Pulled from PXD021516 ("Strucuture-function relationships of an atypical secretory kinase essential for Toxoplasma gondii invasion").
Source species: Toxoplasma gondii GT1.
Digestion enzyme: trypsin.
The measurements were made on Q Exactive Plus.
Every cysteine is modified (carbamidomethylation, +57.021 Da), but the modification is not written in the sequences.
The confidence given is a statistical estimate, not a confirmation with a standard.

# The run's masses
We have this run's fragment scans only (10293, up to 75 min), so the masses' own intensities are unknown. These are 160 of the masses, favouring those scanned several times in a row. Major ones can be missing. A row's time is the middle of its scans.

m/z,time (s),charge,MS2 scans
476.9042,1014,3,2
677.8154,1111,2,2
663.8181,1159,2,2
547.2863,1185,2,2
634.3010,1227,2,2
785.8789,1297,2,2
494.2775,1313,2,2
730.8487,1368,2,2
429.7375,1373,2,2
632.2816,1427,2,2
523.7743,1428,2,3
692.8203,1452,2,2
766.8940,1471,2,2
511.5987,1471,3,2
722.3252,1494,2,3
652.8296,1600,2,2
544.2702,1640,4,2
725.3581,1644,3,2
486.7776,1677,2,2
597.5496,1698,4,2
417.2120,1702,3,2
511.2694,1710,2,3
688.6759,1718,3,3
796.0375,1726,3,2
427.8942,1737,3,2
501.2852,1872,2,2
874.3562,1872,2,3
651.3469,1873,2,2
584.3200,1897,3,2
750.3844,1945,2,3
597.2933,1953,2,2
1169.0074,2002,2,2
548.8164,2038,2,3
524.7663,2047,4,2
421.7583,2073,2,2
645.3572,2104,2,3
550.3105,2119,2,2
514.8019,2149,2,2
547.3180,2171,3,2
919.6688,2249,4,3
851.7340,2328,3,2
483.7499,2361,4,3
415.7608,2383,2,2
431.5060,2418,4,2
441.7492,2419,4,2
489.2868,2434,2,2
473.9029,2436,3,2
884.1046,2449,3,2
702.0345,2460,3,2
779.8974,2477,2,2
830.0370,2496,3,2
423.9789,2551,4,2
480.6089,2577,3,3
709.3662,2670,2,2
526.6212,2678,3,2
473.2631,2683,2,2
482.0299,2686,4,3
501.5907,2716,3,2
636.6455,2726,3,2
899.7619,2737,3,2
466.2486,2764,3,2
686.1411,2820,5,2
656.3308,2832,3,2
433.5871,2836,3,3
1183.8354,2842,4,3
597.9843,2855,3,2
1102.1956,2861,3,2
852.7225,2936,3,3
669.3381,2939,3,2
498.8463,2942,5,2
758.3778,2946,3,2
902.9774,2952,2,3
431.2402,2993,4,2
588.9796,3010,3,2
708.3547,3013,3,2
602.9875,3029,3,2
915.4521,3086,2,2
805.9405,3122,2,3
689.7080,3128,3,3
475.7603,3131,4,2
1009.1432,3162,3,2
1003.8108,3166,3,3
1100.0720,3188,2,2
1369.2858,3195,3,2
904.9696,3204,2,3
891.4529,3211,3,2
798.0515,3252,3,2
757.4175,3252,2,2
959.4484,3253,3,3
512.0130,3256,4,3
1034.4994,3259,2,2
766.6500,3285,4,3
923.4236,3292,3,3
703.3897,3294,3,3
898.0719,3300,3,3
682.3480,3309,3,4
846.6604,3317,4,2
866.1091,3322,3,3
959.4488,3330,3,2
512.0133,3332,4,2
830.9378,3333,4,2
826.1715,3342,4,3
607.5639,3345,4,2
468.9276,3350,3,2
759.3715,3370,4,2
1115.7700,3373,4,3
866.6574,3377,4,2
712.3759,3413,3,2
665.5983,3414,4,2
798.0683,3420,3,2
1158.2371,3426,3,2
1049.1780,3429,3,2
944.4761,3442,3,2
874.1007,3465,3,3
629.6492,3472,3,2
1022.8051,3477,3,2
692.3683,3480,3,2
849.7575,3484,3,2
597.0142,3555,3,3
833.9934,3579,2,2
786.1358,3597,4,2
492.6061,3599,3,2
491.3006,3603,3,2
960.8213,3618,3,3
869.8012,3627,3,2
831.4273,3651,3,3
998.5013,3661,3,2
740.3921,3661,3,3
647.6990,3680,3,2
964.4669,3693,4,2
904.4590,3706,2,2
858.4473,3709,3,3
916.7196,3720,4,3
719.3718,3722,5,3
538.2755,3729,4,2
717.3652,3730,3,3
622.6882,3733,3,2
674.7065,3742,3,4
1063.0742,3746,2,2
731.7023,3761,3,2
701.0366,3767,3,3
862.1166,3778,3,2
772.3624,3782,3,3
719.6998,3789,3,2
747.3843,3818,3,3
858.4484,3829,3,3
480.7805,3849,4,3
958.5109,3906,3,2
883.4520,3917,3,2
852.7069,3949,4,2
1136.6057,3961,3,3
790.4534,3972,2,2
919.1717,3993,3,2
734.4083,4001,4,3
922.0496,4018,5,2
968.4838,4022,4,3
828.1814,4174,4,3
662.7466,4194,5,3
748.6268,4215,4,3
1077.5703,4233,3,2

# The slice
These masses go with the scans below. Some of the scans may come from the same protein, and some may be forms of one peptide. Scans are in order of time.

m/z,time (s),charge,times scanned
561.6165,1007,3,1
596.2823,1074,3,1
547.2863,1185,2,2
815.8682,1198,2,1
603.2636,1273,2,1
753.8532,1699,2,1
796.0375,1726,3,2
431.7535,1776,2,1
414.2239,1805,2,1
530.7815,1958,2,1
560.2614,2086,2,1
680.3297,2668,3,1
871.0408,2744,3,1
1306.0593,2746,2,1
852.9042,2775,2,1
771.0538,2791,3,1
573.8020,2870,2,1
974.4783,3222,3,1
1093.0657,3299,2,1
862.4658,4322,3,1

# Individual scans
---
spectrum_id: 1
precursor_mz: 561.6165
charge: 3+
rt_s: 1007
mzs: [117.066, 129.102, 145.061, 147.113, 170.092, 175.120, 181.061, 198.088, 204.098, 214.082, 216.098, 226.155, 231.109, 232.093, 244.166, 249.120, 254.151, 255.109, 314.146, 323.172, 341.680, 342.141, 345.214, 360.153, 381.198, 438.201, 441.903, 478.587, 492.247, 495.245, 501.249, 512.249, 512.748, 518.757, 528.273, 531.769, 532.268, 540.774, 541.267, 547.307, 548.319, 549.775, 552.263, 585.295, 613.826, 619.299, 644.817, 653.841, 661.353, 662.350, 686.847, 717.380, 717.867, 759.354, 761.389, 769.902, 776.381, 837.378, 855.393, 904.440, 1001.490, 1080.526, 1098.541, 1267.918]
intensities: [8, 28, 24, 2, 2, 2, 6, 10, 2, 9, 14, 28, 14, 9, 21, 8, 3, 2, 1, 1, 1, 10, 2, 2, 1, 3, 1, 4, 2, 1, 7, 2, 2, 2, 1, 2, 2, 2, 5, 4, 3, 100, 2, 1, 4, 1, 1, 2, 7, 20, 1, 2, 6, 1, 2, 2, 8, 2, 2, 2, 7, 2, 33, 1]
Putative peptide: SGSQPKPPQDNTTTPK 99%
Identified fragments: {"y10++": 549.775, "y10": 1098.541, "y2-H2O": 226.155, "y1-H2O": 129.102, "b2": 145.061, "y2": 244.166, "y12++": 662.350, "internal-SQ": 216.098, "internal-SQ-H2O": 198.088, "b4-H2O": 342.141, "b3": 232.093, "b3-H2O": 214.082, "a2": 117.066, "y7": 776.381, "y9": 1001.490, "y9++": 501.249, "y6": 661.353, "y13-NH3++": 717.867, "y10-NH3++": 541.267, "y11++": 613.826, "y5": 547.307, "internal-PPQD": 438.201, "internal-PKPPQ": 548.319, "y13-H2O++": 717.380, "y10-H2O": 1080.526, "y3": 345.214, "y8": 904.440, "y14++": 769.902, "y10-H2O++": 540.774, "a3": 204.098, "y9-H2O++": 492.247, "b4": 360.153, "y12-NH3++": 653.841, "y1": 147.113, "b8-H2O": 761.389, "internal-PPQ": 323.172, "y7-NH3": 759.354, "b8-H2O++": 381.198, "b12++": 619.299, "b7++": 341.680, "b6": 585.295}

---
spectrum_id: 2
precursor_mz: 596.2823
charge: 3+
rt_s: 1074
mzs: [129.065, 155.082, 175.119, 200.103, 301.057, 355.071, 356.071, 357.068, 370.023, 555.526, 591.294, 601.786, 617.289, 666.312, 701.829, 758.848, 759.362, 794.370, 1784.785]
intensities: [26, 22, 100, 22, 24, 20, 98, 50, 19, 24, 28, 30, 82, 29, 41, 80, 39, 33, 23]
Putative peptide: GAAANAEGTEEAPGETRR 90%
Identified fragments: {"y1": 175.119, "y14++": 758.848, "y13++": 701.829, "y15++": 794.370, "y11++": 601.786, "y12++": 666.312, "b2": 129.065, "internal-PG": 155.082, "b3": 200.103}

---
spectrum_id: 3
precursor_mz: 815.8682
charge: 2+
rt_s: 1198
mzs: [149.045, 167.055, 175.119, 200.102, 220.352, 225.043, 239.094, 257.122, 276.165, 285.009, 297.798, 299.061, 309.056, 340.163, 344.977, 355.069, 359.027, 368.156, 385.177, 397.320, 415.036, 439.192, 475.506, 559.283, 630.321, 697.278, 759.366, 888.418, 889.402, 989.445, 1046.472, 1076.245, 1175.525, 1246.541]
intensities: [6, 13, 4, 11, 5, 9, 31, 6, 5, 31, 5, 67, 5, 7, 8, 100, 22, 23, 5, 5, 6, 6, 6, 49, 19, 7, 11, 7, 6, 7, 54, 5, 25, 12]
Putative peptide: GAAANAEGTEEAPGETR 99%
Identified fragments: {"y10": 1046.472, "y5": 559.283, "y11": 1175.525, "b5-NH3": 368.156, "y6": 630.321, "y12": 1246.541, "b3": 200.102, "y7": 759.366, "y8": 888.418, "y9": 989.445, "internal-AAN": 257.122, "b6-NH3": 439.192, "y2": 276.165, "b5": 385.177, "y1": 175.119}

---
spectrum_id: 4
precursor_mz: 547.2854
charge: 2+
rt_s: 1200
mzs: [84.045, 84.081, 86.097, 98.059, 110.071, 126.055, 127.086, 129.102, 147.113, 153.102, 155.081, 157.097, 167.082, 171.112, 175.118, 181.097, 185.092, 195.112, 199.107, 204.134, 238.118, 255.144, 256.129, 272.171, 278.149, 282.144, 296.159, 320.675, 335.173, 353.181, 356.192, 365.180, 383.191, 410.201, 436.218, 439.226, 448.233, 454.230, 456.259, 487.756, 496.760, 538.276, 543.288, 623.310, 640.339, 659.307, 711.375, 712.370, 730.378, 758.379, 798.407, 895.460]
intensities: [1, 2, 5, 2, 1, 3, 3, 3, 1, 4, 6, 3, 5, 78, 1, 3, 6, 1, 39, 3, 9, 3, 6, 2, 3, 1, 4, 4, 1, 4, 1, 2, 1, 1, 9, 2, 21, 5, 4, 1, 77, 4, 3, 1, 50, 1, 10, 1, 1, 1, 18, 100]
Putative peptide: TPPSAPSPSPR 99%
Identified fragments: {"y9": 895.460, "a2": 171.112, "y10++": 496.760, "y6": 640.339, "b2": 199.107, "y9++": 448.233, "y8": 798.407, "y7": 711.375, "internal-PSA-H2O": 238.118, "b5-H2O": 436.218, "internal-PSA": 256.129, "internal-PS": 185.092, "b5": 454.230, "internal-PS-H2O": 167.082, "y4": 456.259, "precursor-H2O++": 538.276, "b3": 296.159, "internal-PPSA": 353.181, "y6++": 320.675, "internal-PS-CO": 157.097, "y5": 543.288, "b3-H2O": 278.149, "y2-NH3": 255.144, "b2-H2O": 181.097, "y4-NH3": 439.226, "b4-H2O": 365.180, "y2": 272.171, "b4": 383.191, "internal-PP": 195.112, "y1": 175.118, "y7++": 356.192, "y6-NH3": 623.310, "y10-H2O++": 487.756, "internal-PPS": 282.144}

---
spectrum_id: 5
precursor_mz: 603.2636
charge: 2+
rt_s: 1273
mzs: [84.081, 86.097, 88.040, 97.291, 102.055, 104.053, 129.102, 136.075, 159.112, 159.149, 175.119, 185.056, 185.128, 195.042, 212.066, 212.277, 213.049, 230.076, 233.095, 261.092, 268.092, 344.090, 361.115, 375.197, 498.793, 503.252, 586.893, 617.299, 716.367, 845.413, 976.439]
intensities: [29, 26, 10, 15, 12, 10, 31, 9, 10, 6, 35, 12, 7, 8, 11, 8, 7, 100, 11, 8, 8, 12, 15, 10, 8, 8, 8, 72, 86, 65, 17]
Putative peptide: DNMEVNQAER 99%
Identified fragments: {"b2": 230.076, "y6": 716.367, "y5": 617.299, "y7": 845.413, "y1": 175.119, "y8": 976.439, "b3": 361.115, "b3-NH3": 344.090, "immonium E": 102.055, "b2-H2O": 212.066, "immonium M": 104.053, "y3": 375.197, "a1": 88.040, "y4": 503.252, "b2-NH3": 213.049}

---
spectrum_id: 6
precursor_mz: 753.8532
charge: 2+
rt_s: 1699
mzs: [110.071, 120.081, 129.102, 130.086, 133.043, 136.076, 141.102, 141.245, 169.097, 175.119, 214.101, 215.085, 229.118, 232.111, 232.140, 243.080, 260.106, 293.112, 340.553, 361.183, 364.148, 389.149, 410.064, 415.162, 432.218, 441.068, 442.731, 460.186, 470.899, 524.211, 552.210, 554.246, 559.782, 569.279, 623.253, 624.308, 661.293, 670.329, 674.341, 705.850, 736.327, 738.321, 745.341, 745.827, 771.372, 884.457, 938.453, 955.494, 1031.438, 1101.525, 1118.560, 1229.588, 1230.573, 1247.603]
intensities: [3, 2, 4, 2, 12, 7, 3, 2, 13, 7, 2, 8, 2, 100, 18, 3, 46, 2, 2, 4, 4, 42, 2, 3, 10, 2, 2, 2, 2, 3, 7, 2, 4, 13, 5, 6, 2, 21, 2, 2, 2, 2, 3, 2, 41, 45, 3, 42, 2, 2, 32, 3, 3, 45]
Putative peptide: CVEYALTTHAEGR 99%
Identified fragments: {"a2": 232.111, "b2": 260.106, "y11": 1247.603, "y8": 884.457, "y9": 955.494, "b3": 389.149, "y7": 771.372, "y10": 1118.560, "y6": 670.329, "y2": 232.140, "y5": 569.279, "a1": 133.043, "y4": 432.218, "b4": 552.210, "immonium Y": 136.076, "y1": 175.119, "y11++": 624.308, "b5": 623.253, "y10++": 559.782, "internal-EYA": 364.148, "y3": 361.183, "immonium H": 110.071, "y11-NH3": 1230.573, "precursor-NH3++": 745.341, "y11-H2O": 1229.588, "b6": 736.327, "internal-VE": 229.118, "internal-EY": 293.112, "y10-NH3": 1101.525, "y8++": 442.731}

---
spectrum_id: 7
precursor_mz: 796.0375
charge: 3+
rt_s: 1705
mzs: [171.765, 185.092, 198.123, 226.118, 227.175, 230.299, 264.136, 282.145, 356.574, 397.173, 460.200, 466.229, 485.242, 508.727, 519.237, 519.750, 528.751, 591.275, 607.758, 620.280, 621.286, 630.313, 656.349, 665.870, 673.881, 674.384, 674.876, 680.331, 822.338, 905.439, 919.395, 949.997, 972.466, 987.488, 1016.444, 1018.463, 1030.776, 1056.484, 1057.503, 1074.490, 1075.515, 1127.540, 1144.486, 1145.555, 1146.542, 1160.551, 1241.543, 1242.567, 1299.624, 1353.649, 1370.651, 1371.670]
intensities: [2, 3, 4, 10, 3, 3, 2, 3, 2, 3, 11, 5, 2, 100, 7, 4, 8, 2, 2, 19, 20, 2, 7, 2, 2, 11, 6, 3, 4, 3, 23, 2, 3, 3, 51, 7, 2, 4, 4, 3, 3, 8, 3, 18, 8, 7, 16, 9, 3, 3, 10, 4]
Putative peptide: SPPPSPPPTESAPGAPPSDTPSCR 99%
Identified fragments: {"y9++": 508.727, "y9": 1016.444, "y8": 919.395, "y12++": 621.286, "y5": 620.280, "b12": 1145.555, "y12": 1241.543, "y8++": 460.200, "internal-APG": 226.118, "b15": 1370.651, "b12-H2O": 1127.540, "y4": 519.237, "b5": 466.229, "y7": 822.338, "b11-H2O": 1056.484, "internal-PPSD": 397.173, "b10": 987.488, "b14": 1299.624, "b3": 282.145, "b2": 185.092, "y11": 1144.486, "b11": 1074.490, "b3-H2O": 264.136}

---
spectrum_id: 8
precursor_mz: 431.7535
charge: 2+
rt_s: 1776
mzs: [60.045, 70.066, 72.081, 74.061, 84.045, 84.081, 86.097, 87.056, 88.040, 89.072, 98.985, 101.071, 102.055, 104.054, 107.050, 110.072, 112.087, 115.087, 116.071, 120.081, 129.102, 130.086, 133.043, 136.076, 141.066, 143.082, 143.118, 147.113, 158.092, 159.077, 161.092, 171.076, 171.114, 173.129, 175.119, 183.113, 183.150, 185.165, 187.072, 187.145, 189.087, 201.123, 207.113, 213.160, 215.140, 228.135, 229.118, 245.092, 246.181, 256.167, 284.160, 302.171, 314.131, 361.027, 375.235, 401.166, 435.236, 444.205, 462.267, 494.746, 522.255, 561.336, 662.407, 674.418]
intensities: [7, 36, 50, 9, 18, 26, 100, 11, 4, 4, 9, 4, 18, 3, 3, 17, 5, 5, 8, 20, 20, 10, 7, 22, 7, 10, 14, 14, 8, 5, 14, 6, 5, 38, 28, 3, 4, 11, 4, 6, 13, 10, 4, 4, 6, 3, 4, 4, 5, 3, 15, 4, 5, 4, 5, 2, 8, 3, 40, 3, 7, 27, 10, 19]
Putative peptide: STLVSSLR 99%
Identified fragments: {"immonium L/I": 86.097, "immonium V": 72.081, "y4": 462.267, "internal-SL-CO": 173.129, "y1": 175.119, "y5": 561.336, "y6": 674.418, "b3-H2O": 284.160, "a2": 161.092, "b2": 189.087, "internal-LV-CO": 185.165, "internal-SL": 201.123, "immonium T": 74.061, "y1-NH3": 158.092, "a1": 60.045, "b2-H2O": 171.076, "internal-TL-CO": 187.145, "internal-TL": 215.140, "immonium R-NH3": 112.087, "y3": 375.235, "internal-LV": 213.160, "b3": 302.171, "internal-SL-H2O": 183.113}

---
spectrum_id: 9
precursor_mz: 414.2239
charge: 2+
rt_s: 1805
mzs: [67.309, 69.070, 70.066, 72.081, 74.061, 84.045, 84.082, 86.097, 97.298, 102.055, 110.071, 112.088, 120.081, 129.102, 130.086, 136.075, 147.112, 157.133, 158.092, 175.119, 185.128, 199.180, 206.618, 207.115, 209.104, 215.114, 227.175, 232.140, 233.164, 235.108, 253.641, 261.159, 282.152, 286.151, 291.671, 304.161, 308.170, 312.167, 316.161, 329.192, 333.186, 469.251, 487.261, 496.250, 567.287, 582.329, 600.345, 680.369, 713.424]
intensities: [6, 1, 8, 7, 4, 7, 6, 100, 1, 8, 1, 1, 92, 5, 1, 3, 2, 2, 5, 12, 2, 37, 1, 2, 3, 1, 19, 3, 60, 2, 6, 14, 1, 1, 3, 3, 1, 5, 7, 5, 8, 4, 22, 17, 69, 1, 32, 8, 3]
Putative peptide: FLAYTGR 99%
Identified fragments: {"immonium L/I": 86.097, "immonium F": 120.081, "y5": 567.287, "a2": 233.164, "y4": 496.250, "b2": 261.159, "y1": 175.119, "y6": 680.369, "y3": 333.186, "y3-NH3": 316.161, "y1-NH3": 158.092, "immonium T": 74.061, "y2": 232.140, "immonium Y": 136.075, "internal-LA": 185.128, "internal-LA-CO": 157.133, "internal-AY": 235.108, "immonium R-NH3": 112.088, "y2-NH3": 215.114}

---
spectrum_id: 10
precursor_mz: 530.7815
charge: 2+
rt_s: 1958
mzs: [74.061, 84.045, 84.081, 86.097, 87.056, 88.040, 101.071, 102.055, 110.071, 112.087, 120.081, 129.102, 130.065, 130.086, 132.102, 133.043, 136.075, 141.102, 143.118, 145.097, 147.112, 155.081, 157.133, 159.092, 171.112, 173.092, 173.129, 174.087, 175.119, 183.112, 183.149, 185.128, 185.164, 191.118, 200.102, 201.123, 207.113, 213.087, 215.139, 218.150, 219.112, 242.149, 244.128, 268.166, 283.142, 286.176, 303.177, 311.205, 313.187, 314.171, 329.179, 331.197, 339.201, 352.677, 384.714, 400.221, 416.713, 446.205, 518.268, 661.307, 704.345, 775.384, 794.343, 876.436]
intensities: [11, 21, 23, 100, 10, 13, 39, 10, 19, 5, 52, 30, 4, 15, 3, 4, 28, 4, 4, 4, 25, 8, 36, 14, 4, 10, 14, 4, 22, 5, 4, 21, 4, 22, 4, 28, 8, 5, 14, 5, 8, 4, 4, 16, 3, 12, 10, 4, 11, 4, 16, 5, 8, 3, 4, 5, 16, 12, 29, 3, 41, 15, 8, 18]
Putative peptide: ALTAWTNAGR 99%
Identified fragments: {"immonium L/I": 86.097, "y6": 704.345, "a2": 157.133, "y5": 518.268, "y1": 175.119, "b2": 185.128, "y8": 876.436, "b3-H2O": 268.166, "y7": 775.384, "immonium W": 159.092, "b3": 286.176, "immonium T": 74.061, "immonium N": 87.056, "y3": 303.177, "b4-H2O": 339.201, "immonium R-NH3": 112.087, "y6++": 352.677}

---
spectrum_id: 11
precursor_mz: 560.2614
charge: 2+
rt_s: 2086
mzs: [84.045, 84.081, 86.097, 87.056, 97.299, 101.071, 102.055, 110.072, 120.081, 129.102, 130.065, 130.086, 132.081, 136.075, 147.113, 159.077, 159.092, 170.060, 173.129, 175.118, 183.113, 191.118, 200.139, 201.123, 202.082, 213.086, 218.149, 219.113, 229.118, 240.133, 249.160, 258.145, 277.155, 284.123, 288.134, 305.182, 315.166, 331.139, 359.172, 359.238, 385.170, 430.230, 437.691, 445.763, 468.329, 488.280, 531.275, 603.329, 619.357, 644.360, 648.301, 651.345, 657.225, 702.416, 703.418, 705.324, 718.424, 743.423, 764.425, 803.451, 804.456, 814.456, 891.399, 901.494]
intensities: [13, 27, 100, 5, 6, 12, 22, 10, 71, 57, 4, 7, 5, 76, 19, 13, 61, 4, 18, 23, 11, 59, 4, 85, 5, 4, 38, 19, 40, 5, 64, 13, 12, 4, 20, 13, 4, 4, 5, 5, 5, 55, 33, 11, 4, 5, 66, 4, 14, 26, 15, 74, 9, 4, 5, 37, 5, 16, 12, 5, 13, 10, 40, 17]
Putative peptide: VEWGSMPDAK 99%
Identified fragments: {"a2": 201.123, "immonium W": 159.092, "y1-H2O": 129.102, "y4": 430.230, "b2": 229.118, "y8": 891.399, "y2": 218.149, "y7": 705.324, "y8-NH3++": 437.691, "immonium K-NH3": 84.081, "immonium E": 102.055, "y1": 147.113, "y6": 648.301, "immonium E-H2O": 84.045, "y1-NH3": 130.086, "y2-H2O": 200.139, "internal-PDA": 284.123, "internal-WGS": 331.139, "y3-H2O": 315.166}
Another precursor seems to contribute: AFSAVIPESAK [z=2] - b2 219.113, y3 305.182, y5 531.275, y6 644.360, y9 901.494

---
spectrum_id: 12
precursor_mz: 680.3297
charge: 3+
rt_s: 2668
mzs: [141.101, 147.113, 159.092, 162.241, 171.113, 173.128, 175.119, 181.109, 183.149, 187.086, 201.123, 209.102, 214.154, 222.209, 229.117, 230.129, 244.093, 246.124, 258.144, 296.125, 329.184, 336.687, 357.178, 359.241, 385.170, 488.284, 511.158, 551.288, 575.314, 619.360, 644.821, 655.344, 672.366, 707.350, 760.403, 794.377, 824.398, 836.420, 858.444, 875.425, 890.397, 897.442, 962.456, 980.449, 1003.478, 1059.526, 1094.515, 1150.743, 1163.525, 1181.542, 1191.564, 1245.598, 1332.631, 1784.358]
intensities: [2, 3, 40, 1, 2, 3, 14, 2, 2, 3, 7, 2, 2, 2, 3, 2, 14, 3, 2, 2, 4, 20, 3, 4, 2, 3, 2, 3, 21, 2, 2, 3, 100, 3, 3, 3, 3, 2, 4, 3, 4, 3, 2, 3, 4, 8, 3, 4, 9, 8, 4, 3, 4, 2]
Putative peptide: GADIVNHSWGGSWPSEALR 99%
Identified fragments: {"y6": 672.366, "immonium W": 159.092, "y5": 575.314, "y6++": 336.687, "y1": 175.119, "b3": 244.093, "b12-H2O": 1163.525, "y10": 1059.526, "b12": 1181.542, "internal-DI-CO": 201.123, "y3": 359.241, "y7": 858.444, "a4": 329.184, "y12": 1332.631, "y4": 488.284, "b8": 794.377, "b7": 707.350, "y11": 1245.598, "internal-DI": 229.117, "b9": 980.449, "b4": 357.178, "b11": 1094.515, "y6-NH3": 655.344, "internal-PSEA": 385.170, "b9-H2O": 962.456}

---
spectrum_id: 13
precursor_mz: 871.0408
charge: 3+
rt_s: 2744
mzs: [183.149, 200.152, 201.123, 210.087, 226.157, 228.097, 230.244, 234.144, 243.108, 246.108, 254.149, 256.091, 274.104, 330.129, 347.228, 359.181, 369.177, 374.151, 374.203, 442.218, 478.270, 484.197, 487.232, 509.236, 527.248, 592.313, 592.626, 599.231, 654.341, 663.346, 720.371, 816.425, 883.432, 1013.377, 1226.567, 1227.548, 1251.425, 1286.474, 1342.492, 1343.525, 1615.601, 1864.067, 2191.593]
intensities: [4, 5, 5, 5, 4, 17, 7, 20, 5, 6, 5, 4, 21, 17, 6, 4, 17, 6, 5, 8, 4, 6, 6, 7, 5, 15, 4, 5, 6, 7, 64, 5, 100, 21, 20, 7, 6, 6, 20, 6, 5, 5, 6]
Putative peptide: DGTPGVDDDNNGEVDDIYGANMLSK 99%
Identified fragments: {"y8": 883.432, "y7": 720.371, "b3": 274.104, "y2": 234.144, "y11": 1226.567, "internal-PGVD": 369.177, "internal-VDD": 330.129, "y5": 592.313, "y8++": 442.218, "b6-H2O": 509.236, "y6": 663.346, "a3": 246.108, "b13": 1286.474, "y3": 347.228, "internal-GANM": 374.151, "internal-GAN": 243.108, "b16": 1615.601, "internal-PGV": 254.149, "b6": 527.248, "internal-PGVDDD": 599.231, "internal-LS": 201.123, "y4": 478.270, "b3-H2O": 256.091}

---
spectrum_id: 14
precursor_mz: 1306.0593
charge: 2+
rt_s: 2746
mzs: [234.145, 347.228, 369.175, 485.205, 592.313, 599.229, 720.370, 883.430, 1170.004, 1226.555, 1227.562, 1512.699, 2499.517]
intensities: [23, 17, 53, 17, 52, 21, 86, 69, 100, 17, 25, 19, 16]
The same neutral mass as scan 13, at another charge and at about the same time. Recurring here: scan 13's y2, y3, y5, y7, y8 and y11.
Putative peptide: DGTPGVDDDNNGEVDDIYGANMLSK 90%
Identified fragments: {"y7": 720.370, "y8": 883.430, "internal-PGVD": 369.175, "y5": 592.313, "y11 13C": 1227.562, "y2": 234.145, "internal-PGVDDD": 599.229, "y11": 1226.555, "y3": 347.228}

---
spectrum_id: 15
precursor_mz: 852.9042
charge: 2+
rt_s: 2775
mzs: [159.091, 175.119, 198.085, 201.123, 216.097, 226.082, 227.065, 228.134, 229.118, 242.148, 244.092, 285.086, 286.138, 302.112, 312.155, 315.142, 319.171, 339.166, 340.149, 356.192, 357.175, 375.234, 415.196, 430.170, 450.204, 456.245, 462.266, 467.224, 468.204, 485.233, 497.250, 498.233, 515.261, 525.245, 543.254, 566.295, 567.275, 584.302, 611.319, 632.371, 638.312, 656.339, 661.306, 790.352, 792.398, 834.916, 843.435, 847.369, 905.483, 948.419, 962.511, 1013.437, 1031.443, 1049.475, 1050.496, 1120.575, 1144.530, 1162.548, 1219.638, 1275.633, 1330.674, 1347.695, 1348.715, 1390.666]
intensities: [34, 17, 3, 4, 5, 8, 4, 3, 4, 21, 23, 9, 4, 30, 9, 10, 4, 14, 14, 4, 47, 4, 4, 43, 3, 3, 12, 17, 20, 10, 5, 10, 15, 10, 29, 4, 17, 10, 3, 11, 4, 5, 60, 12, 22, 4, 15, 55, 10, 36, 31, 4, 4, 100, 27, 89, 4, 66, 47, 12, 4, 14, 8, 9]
Putative peptide: GAWDIITTGEPNMGSR 99%
Identified fragments: {"y10": 1049.475, "y11": 1162.548, "y6": 661.306, "y8": 847.369, "b4": 430.170, "y9": 948.419, "immonium W": 159.091, "internal-WD": 302.112, "b5": 543.254, "y1": 175.119, "a5": 515.261, "y12": 1275.633, "y7": 790.352, "b3": 315.142, "y13": 1390.666, "b6": 656.339, "y3": 319.171, "y12++": 638.312, "internal-DI-CO": 201.123, "y11-H2O": 1144.530, "internal-WDI": 415.196, "y10-H2O": 1031.443, "internal-DI": 229.118}
Another precursor seems to contribute: QDLQVASGLCGLSSLR [z=2] - b2 244.092, b3 357.175, y3 375.234, y4 462.266, b4 485.233, b5 584.302, y6 632.371, y7 792.398, y8 905.483, y9 962.511, y11 1120.575, y12 1219.638, y13 1347.695

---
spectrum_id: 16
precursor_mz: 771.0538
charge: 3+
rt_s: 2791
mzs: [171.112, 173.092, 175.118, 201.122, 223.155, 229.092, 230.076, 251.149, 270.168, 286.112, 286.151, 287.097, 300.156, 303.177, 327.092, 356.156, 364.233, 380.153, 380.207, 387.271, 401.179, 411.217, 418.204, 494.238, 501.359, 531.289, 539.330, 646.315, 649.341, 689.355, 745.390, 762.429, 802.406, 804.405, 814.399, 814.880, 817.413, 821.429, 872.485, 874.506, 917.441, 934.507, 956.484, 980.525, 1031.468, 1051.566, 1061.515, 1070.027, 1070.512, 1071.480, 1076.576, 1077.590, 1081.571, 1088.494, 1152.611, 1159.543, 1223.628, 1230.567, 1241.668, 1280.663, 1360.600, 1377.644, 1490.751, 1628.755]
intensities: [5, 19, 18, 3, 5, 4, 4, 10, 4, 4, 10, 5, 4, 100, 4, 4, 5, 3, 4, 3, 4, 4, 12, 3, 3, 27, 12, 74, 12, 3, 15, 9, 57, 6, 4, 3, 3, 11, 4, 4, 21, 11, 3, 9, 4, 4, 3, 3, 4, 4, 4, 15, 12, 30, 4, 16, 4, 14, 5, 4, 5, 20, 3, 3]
Putative peptide: TANNGLIHIFAAGNDGVDIDQR 99%
Identified fragments: {"y2": 303.177, "y5": 646.315, "y7": 802.406, "y10": 1088.494, "y4": 531.289, "y8": 917.441, "y13": 1377.644, "b2": 173.092, "y1": 175.118, "y11": 1159.543, "y6": 745.390, "y12": 1230.567, "y3": 418.204, "b10": 1081.571, "b8": 821.429, "b9": 934.507, "y2-NH3": 286.151, "internal-IH": 251.149, "b8-NH3": 804.405, "y13-NH3": 1360.600, "internal-LIH": 364.233, "internal-IH-CO": 223.155, "internal-GND": 287.097, "internal-GL": 171.112, "internal-ND": 230.076, "b4": 401.179, "y9": 1031.468, "b11": 1152.611, "internal-NN": 229.092, "b13": 1280.663, "internal-NNG": 286.112, "y10-NH3": 1071.480, "y15++": 814.399, "b8++": 411.217, "y20-NH3++": 1061.515, "y14": 1490.751, "b14-NH3++": 689.355, "y20++": 1070.027}

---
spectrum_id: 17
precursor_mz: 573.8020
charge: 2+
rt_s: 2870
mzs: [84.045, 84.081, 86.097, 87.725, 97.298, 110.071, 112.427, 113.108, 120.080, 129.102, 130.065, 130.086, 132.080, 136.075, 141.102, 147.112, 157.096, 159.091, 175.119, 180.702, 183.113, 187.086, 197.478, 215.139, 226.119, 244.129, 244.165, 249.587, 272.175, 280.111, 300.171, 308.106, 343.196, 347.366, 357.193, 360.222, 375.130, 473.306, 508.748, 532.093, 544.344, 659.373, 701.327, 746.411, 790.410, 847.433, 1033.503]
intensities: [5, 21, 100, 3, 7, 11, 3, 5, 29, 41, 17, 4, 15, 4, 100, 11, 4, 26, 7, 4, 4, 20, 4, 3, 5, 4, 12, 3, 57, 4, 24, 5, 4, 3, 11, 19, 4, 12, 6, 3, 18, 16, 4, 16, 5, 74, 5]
Putative peptide: LWGMDALNVK 99%
Identified fragments: {"immonium L/I": 86.097, "y8": 847.433, "a2": 272.175, "y1-H2O": 129.102, "immonium W": 159.091, "b2": 300.171, "immonium K-NH3": 84.081, "y3": 360.222, "y5": 544.344, "y6": 659.373, "y4": 473.306, "b3": 357.193, "y1": 147.112, "y9-NH3++": 508.748, "y9": 1033.503, "y7": 790.410, "y1-NH3": 130.086, "y3-NH3": 343.196, "internal-GMDA": 375.130}

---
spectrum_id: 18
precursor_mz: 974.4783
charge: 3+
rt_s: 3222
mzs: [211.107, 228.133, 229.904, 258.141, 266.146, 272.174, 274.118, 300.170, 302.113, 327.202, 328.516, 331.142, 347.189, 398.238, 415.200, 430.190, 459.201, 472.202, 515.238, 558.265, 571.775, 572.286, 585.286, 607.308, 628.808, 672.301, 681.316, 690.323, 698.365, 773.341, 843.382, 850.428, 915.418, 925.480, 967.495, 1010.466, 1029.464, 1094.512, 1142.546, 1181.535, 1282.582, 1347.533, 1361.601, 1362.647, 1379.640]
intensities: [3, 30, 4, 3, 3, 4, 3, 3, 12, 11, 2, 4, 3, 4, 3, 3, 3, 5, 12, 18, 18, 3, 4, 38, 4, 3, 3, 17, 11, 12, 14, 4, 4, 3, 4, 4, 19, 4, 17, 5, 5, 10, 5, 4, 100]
Putative peptide: VQVACPGMWILSTVPTSGSSQQPYAEK 99%
Identified fragments: {"y13": 1379.640, "y5": 607.308, "b2": 228.133, "b9": 1029.464, "b5": 558.265, "y13++": 690.323, "b10": 1142.546, "b8": 843.382, "internal-PGMWIL": 698.365, "b3": 327.202, "y11": 1181.535, "internal-PGMW": 472.202, "y12": 1282.582, "internal-PGMWI": 585.286, "b4": 398.238, "internal-VAC": 331.142, "y10": 1094.512, "internal-WI-CO": 272.174, "y2-H2O": 258.141, "b2-NH3": 211.107, "y13-H2O++": 681.316, "internal-WI": 300.170, "y3": 347.189, "internal-QVAC": 459.201, "internal-PTSGS": 430.190}

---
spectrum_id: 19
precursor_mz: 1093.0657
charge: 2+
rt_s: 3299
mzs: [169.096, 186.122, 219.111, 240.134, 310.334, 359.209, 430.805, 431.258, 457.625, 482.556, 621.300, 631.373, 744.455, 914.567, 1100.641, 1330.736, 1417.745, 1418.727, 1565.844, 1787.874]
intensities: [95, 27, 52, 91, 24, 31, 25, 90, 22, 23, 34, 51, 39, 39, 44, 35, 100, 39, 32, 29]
Putative peptide: AFYPAAFSTEADGLITVANVK 90%
Identified fragments: {"y14": 1417.745, "internal-PA": 169.096, "internal-PAA": 240.134, "y4": 431.258, "b2": 219.111, "y6": 631.373, "y7": 744.455, "y9": 914.567, "b6": 621.300}

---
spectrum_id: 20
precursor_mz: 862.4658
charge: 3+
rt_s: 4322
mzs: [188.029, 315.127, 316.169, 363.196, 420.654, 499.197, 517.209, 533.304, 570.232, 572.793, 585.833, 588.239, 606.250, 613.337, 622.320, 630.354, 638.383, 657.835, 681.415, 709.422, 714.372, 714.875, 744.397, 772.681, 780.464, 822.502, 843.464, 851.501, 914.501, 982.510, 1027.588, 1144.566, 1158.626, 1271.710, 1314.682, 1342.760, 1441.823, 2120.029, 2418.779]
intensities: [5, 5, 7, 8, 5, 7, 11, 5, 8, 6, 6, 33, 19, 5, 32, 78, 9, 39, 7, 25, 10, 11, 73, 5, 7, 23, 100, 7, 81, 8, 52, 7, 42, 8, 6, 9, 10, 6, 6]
Putative peptide: SGTSMAAPALSGIVALMLAVNPGLSTR 90%
Identified fragments: {"y8": 843.464, "y9": 914.501, "y6": 630.354, "y7": 744.397, "y10": 1027.588, "y11": 1158.626, "b7-H2O": 588.239, "b7": 606.250, "b6-H2O": 517.209, "y14": 1441.823, "y13": 1342.760, "y3": 363.196, "y12": 1271.710, "internal-ALM": 316.169, "b13": 1144.566, "b15": 1314.682, "y5": 533.304, "b4-H2O": 315.127, "y6-NH3": 613.337}

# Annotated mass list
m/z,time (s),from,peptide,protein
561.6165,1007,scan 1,SGSQPKPPQDNTTTPK,subtilisin (S7UVC6)
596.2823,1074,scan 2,GAAANAEGTEEAPGETRR,NEDD8-activating enzyme E1 catalytic subunit (S7UFR9)
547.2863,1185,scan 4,TPPSAPSPSPR,subtilisin (S7UVC6)
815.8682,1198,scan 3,GAAANAEGTEEAPGETR,NEDD8-activating enzyme E1 catalytic subunit (S7UFR9)
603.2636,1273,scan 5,DNMEVNQAER,subtilisin (S7UVC6)
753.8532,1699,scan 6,CVEYALTTHAEGR,subtilisin (S7UVC6)
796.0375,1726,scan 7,SPPPSPPPTESAPGAPPSDTPSCR,subtilisin (S7UVC6)
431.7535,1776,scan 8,STLVSSLR,Glutaredoxin domain-containing protein (A0A125YM82)
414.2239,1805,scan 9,FLAYTGR,subtilisin (S7UVC6)
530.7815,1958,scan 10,ALTAWTNAGR,Glutaredoxin domain-containing protein (A0A125YM82)
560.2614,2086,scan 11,VEWGSMPDAK,subtilisin (S7UVC6)
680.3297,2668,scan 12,GADIVNHSWGGSWPSEALR,subtilisin (S7UVC6)
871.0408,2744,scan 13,DGTPGVDDDNNGEVDDIYGANMLSK,subtilisin (S7UVC6)
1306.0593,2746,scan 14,DGTPGVDDDNNGEVDDIYGANMLSK,subtilisin (S7UVC6)
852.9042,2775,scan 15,GAWDIITTGEPNMGSR,subtilisin (S7UVC6)
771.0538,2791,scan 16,TANNGLIHIFAAGNDGVDIDQR,subtilisin (S7UVC6)
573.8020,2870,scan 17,LWGMDALNVK,subtilisin (S7UVC6)
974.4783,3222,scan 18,VQVACPGMWILSTVPTSGSSQQPYAEK,subtilisin (S7UVC6)
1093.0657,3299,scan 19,AFYPAAFSTEADGLITVANVK,subtilisin (S7UVC6)
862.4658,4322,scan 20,SGTSMAAPALSGIVALMLAVNPGLSTR,subtilisin (S7UVC6)

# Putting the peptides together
- Scans 1, 4, 5, 6, 7, 9, 11, 12, 13, 14, 15, 16, 17, 18, 19 and 20: 15 peptides of subtilisin (TGGT1_204050, S7UVC6). These scans cover residues 226-251, 271-305, 347-353, 370-388, 394-436, 460-513, 533-542, 544-556, 604-614, 673-696 and 706-721 of its 795 residues.
- Scans 2 and 3: 2 peptides of NEDD8-activating enzyme E1 catalytic subunit (TGGT1_264880, S7UFR9). These scans cover residues 428-445 of its 589 residues.
- Scans 8 and 10: 2 peptides of Glutaredoxin domain-containing protein (TGGT1_238070, A0A125YM82). These scans cover residues 101-118 of its 238 residues.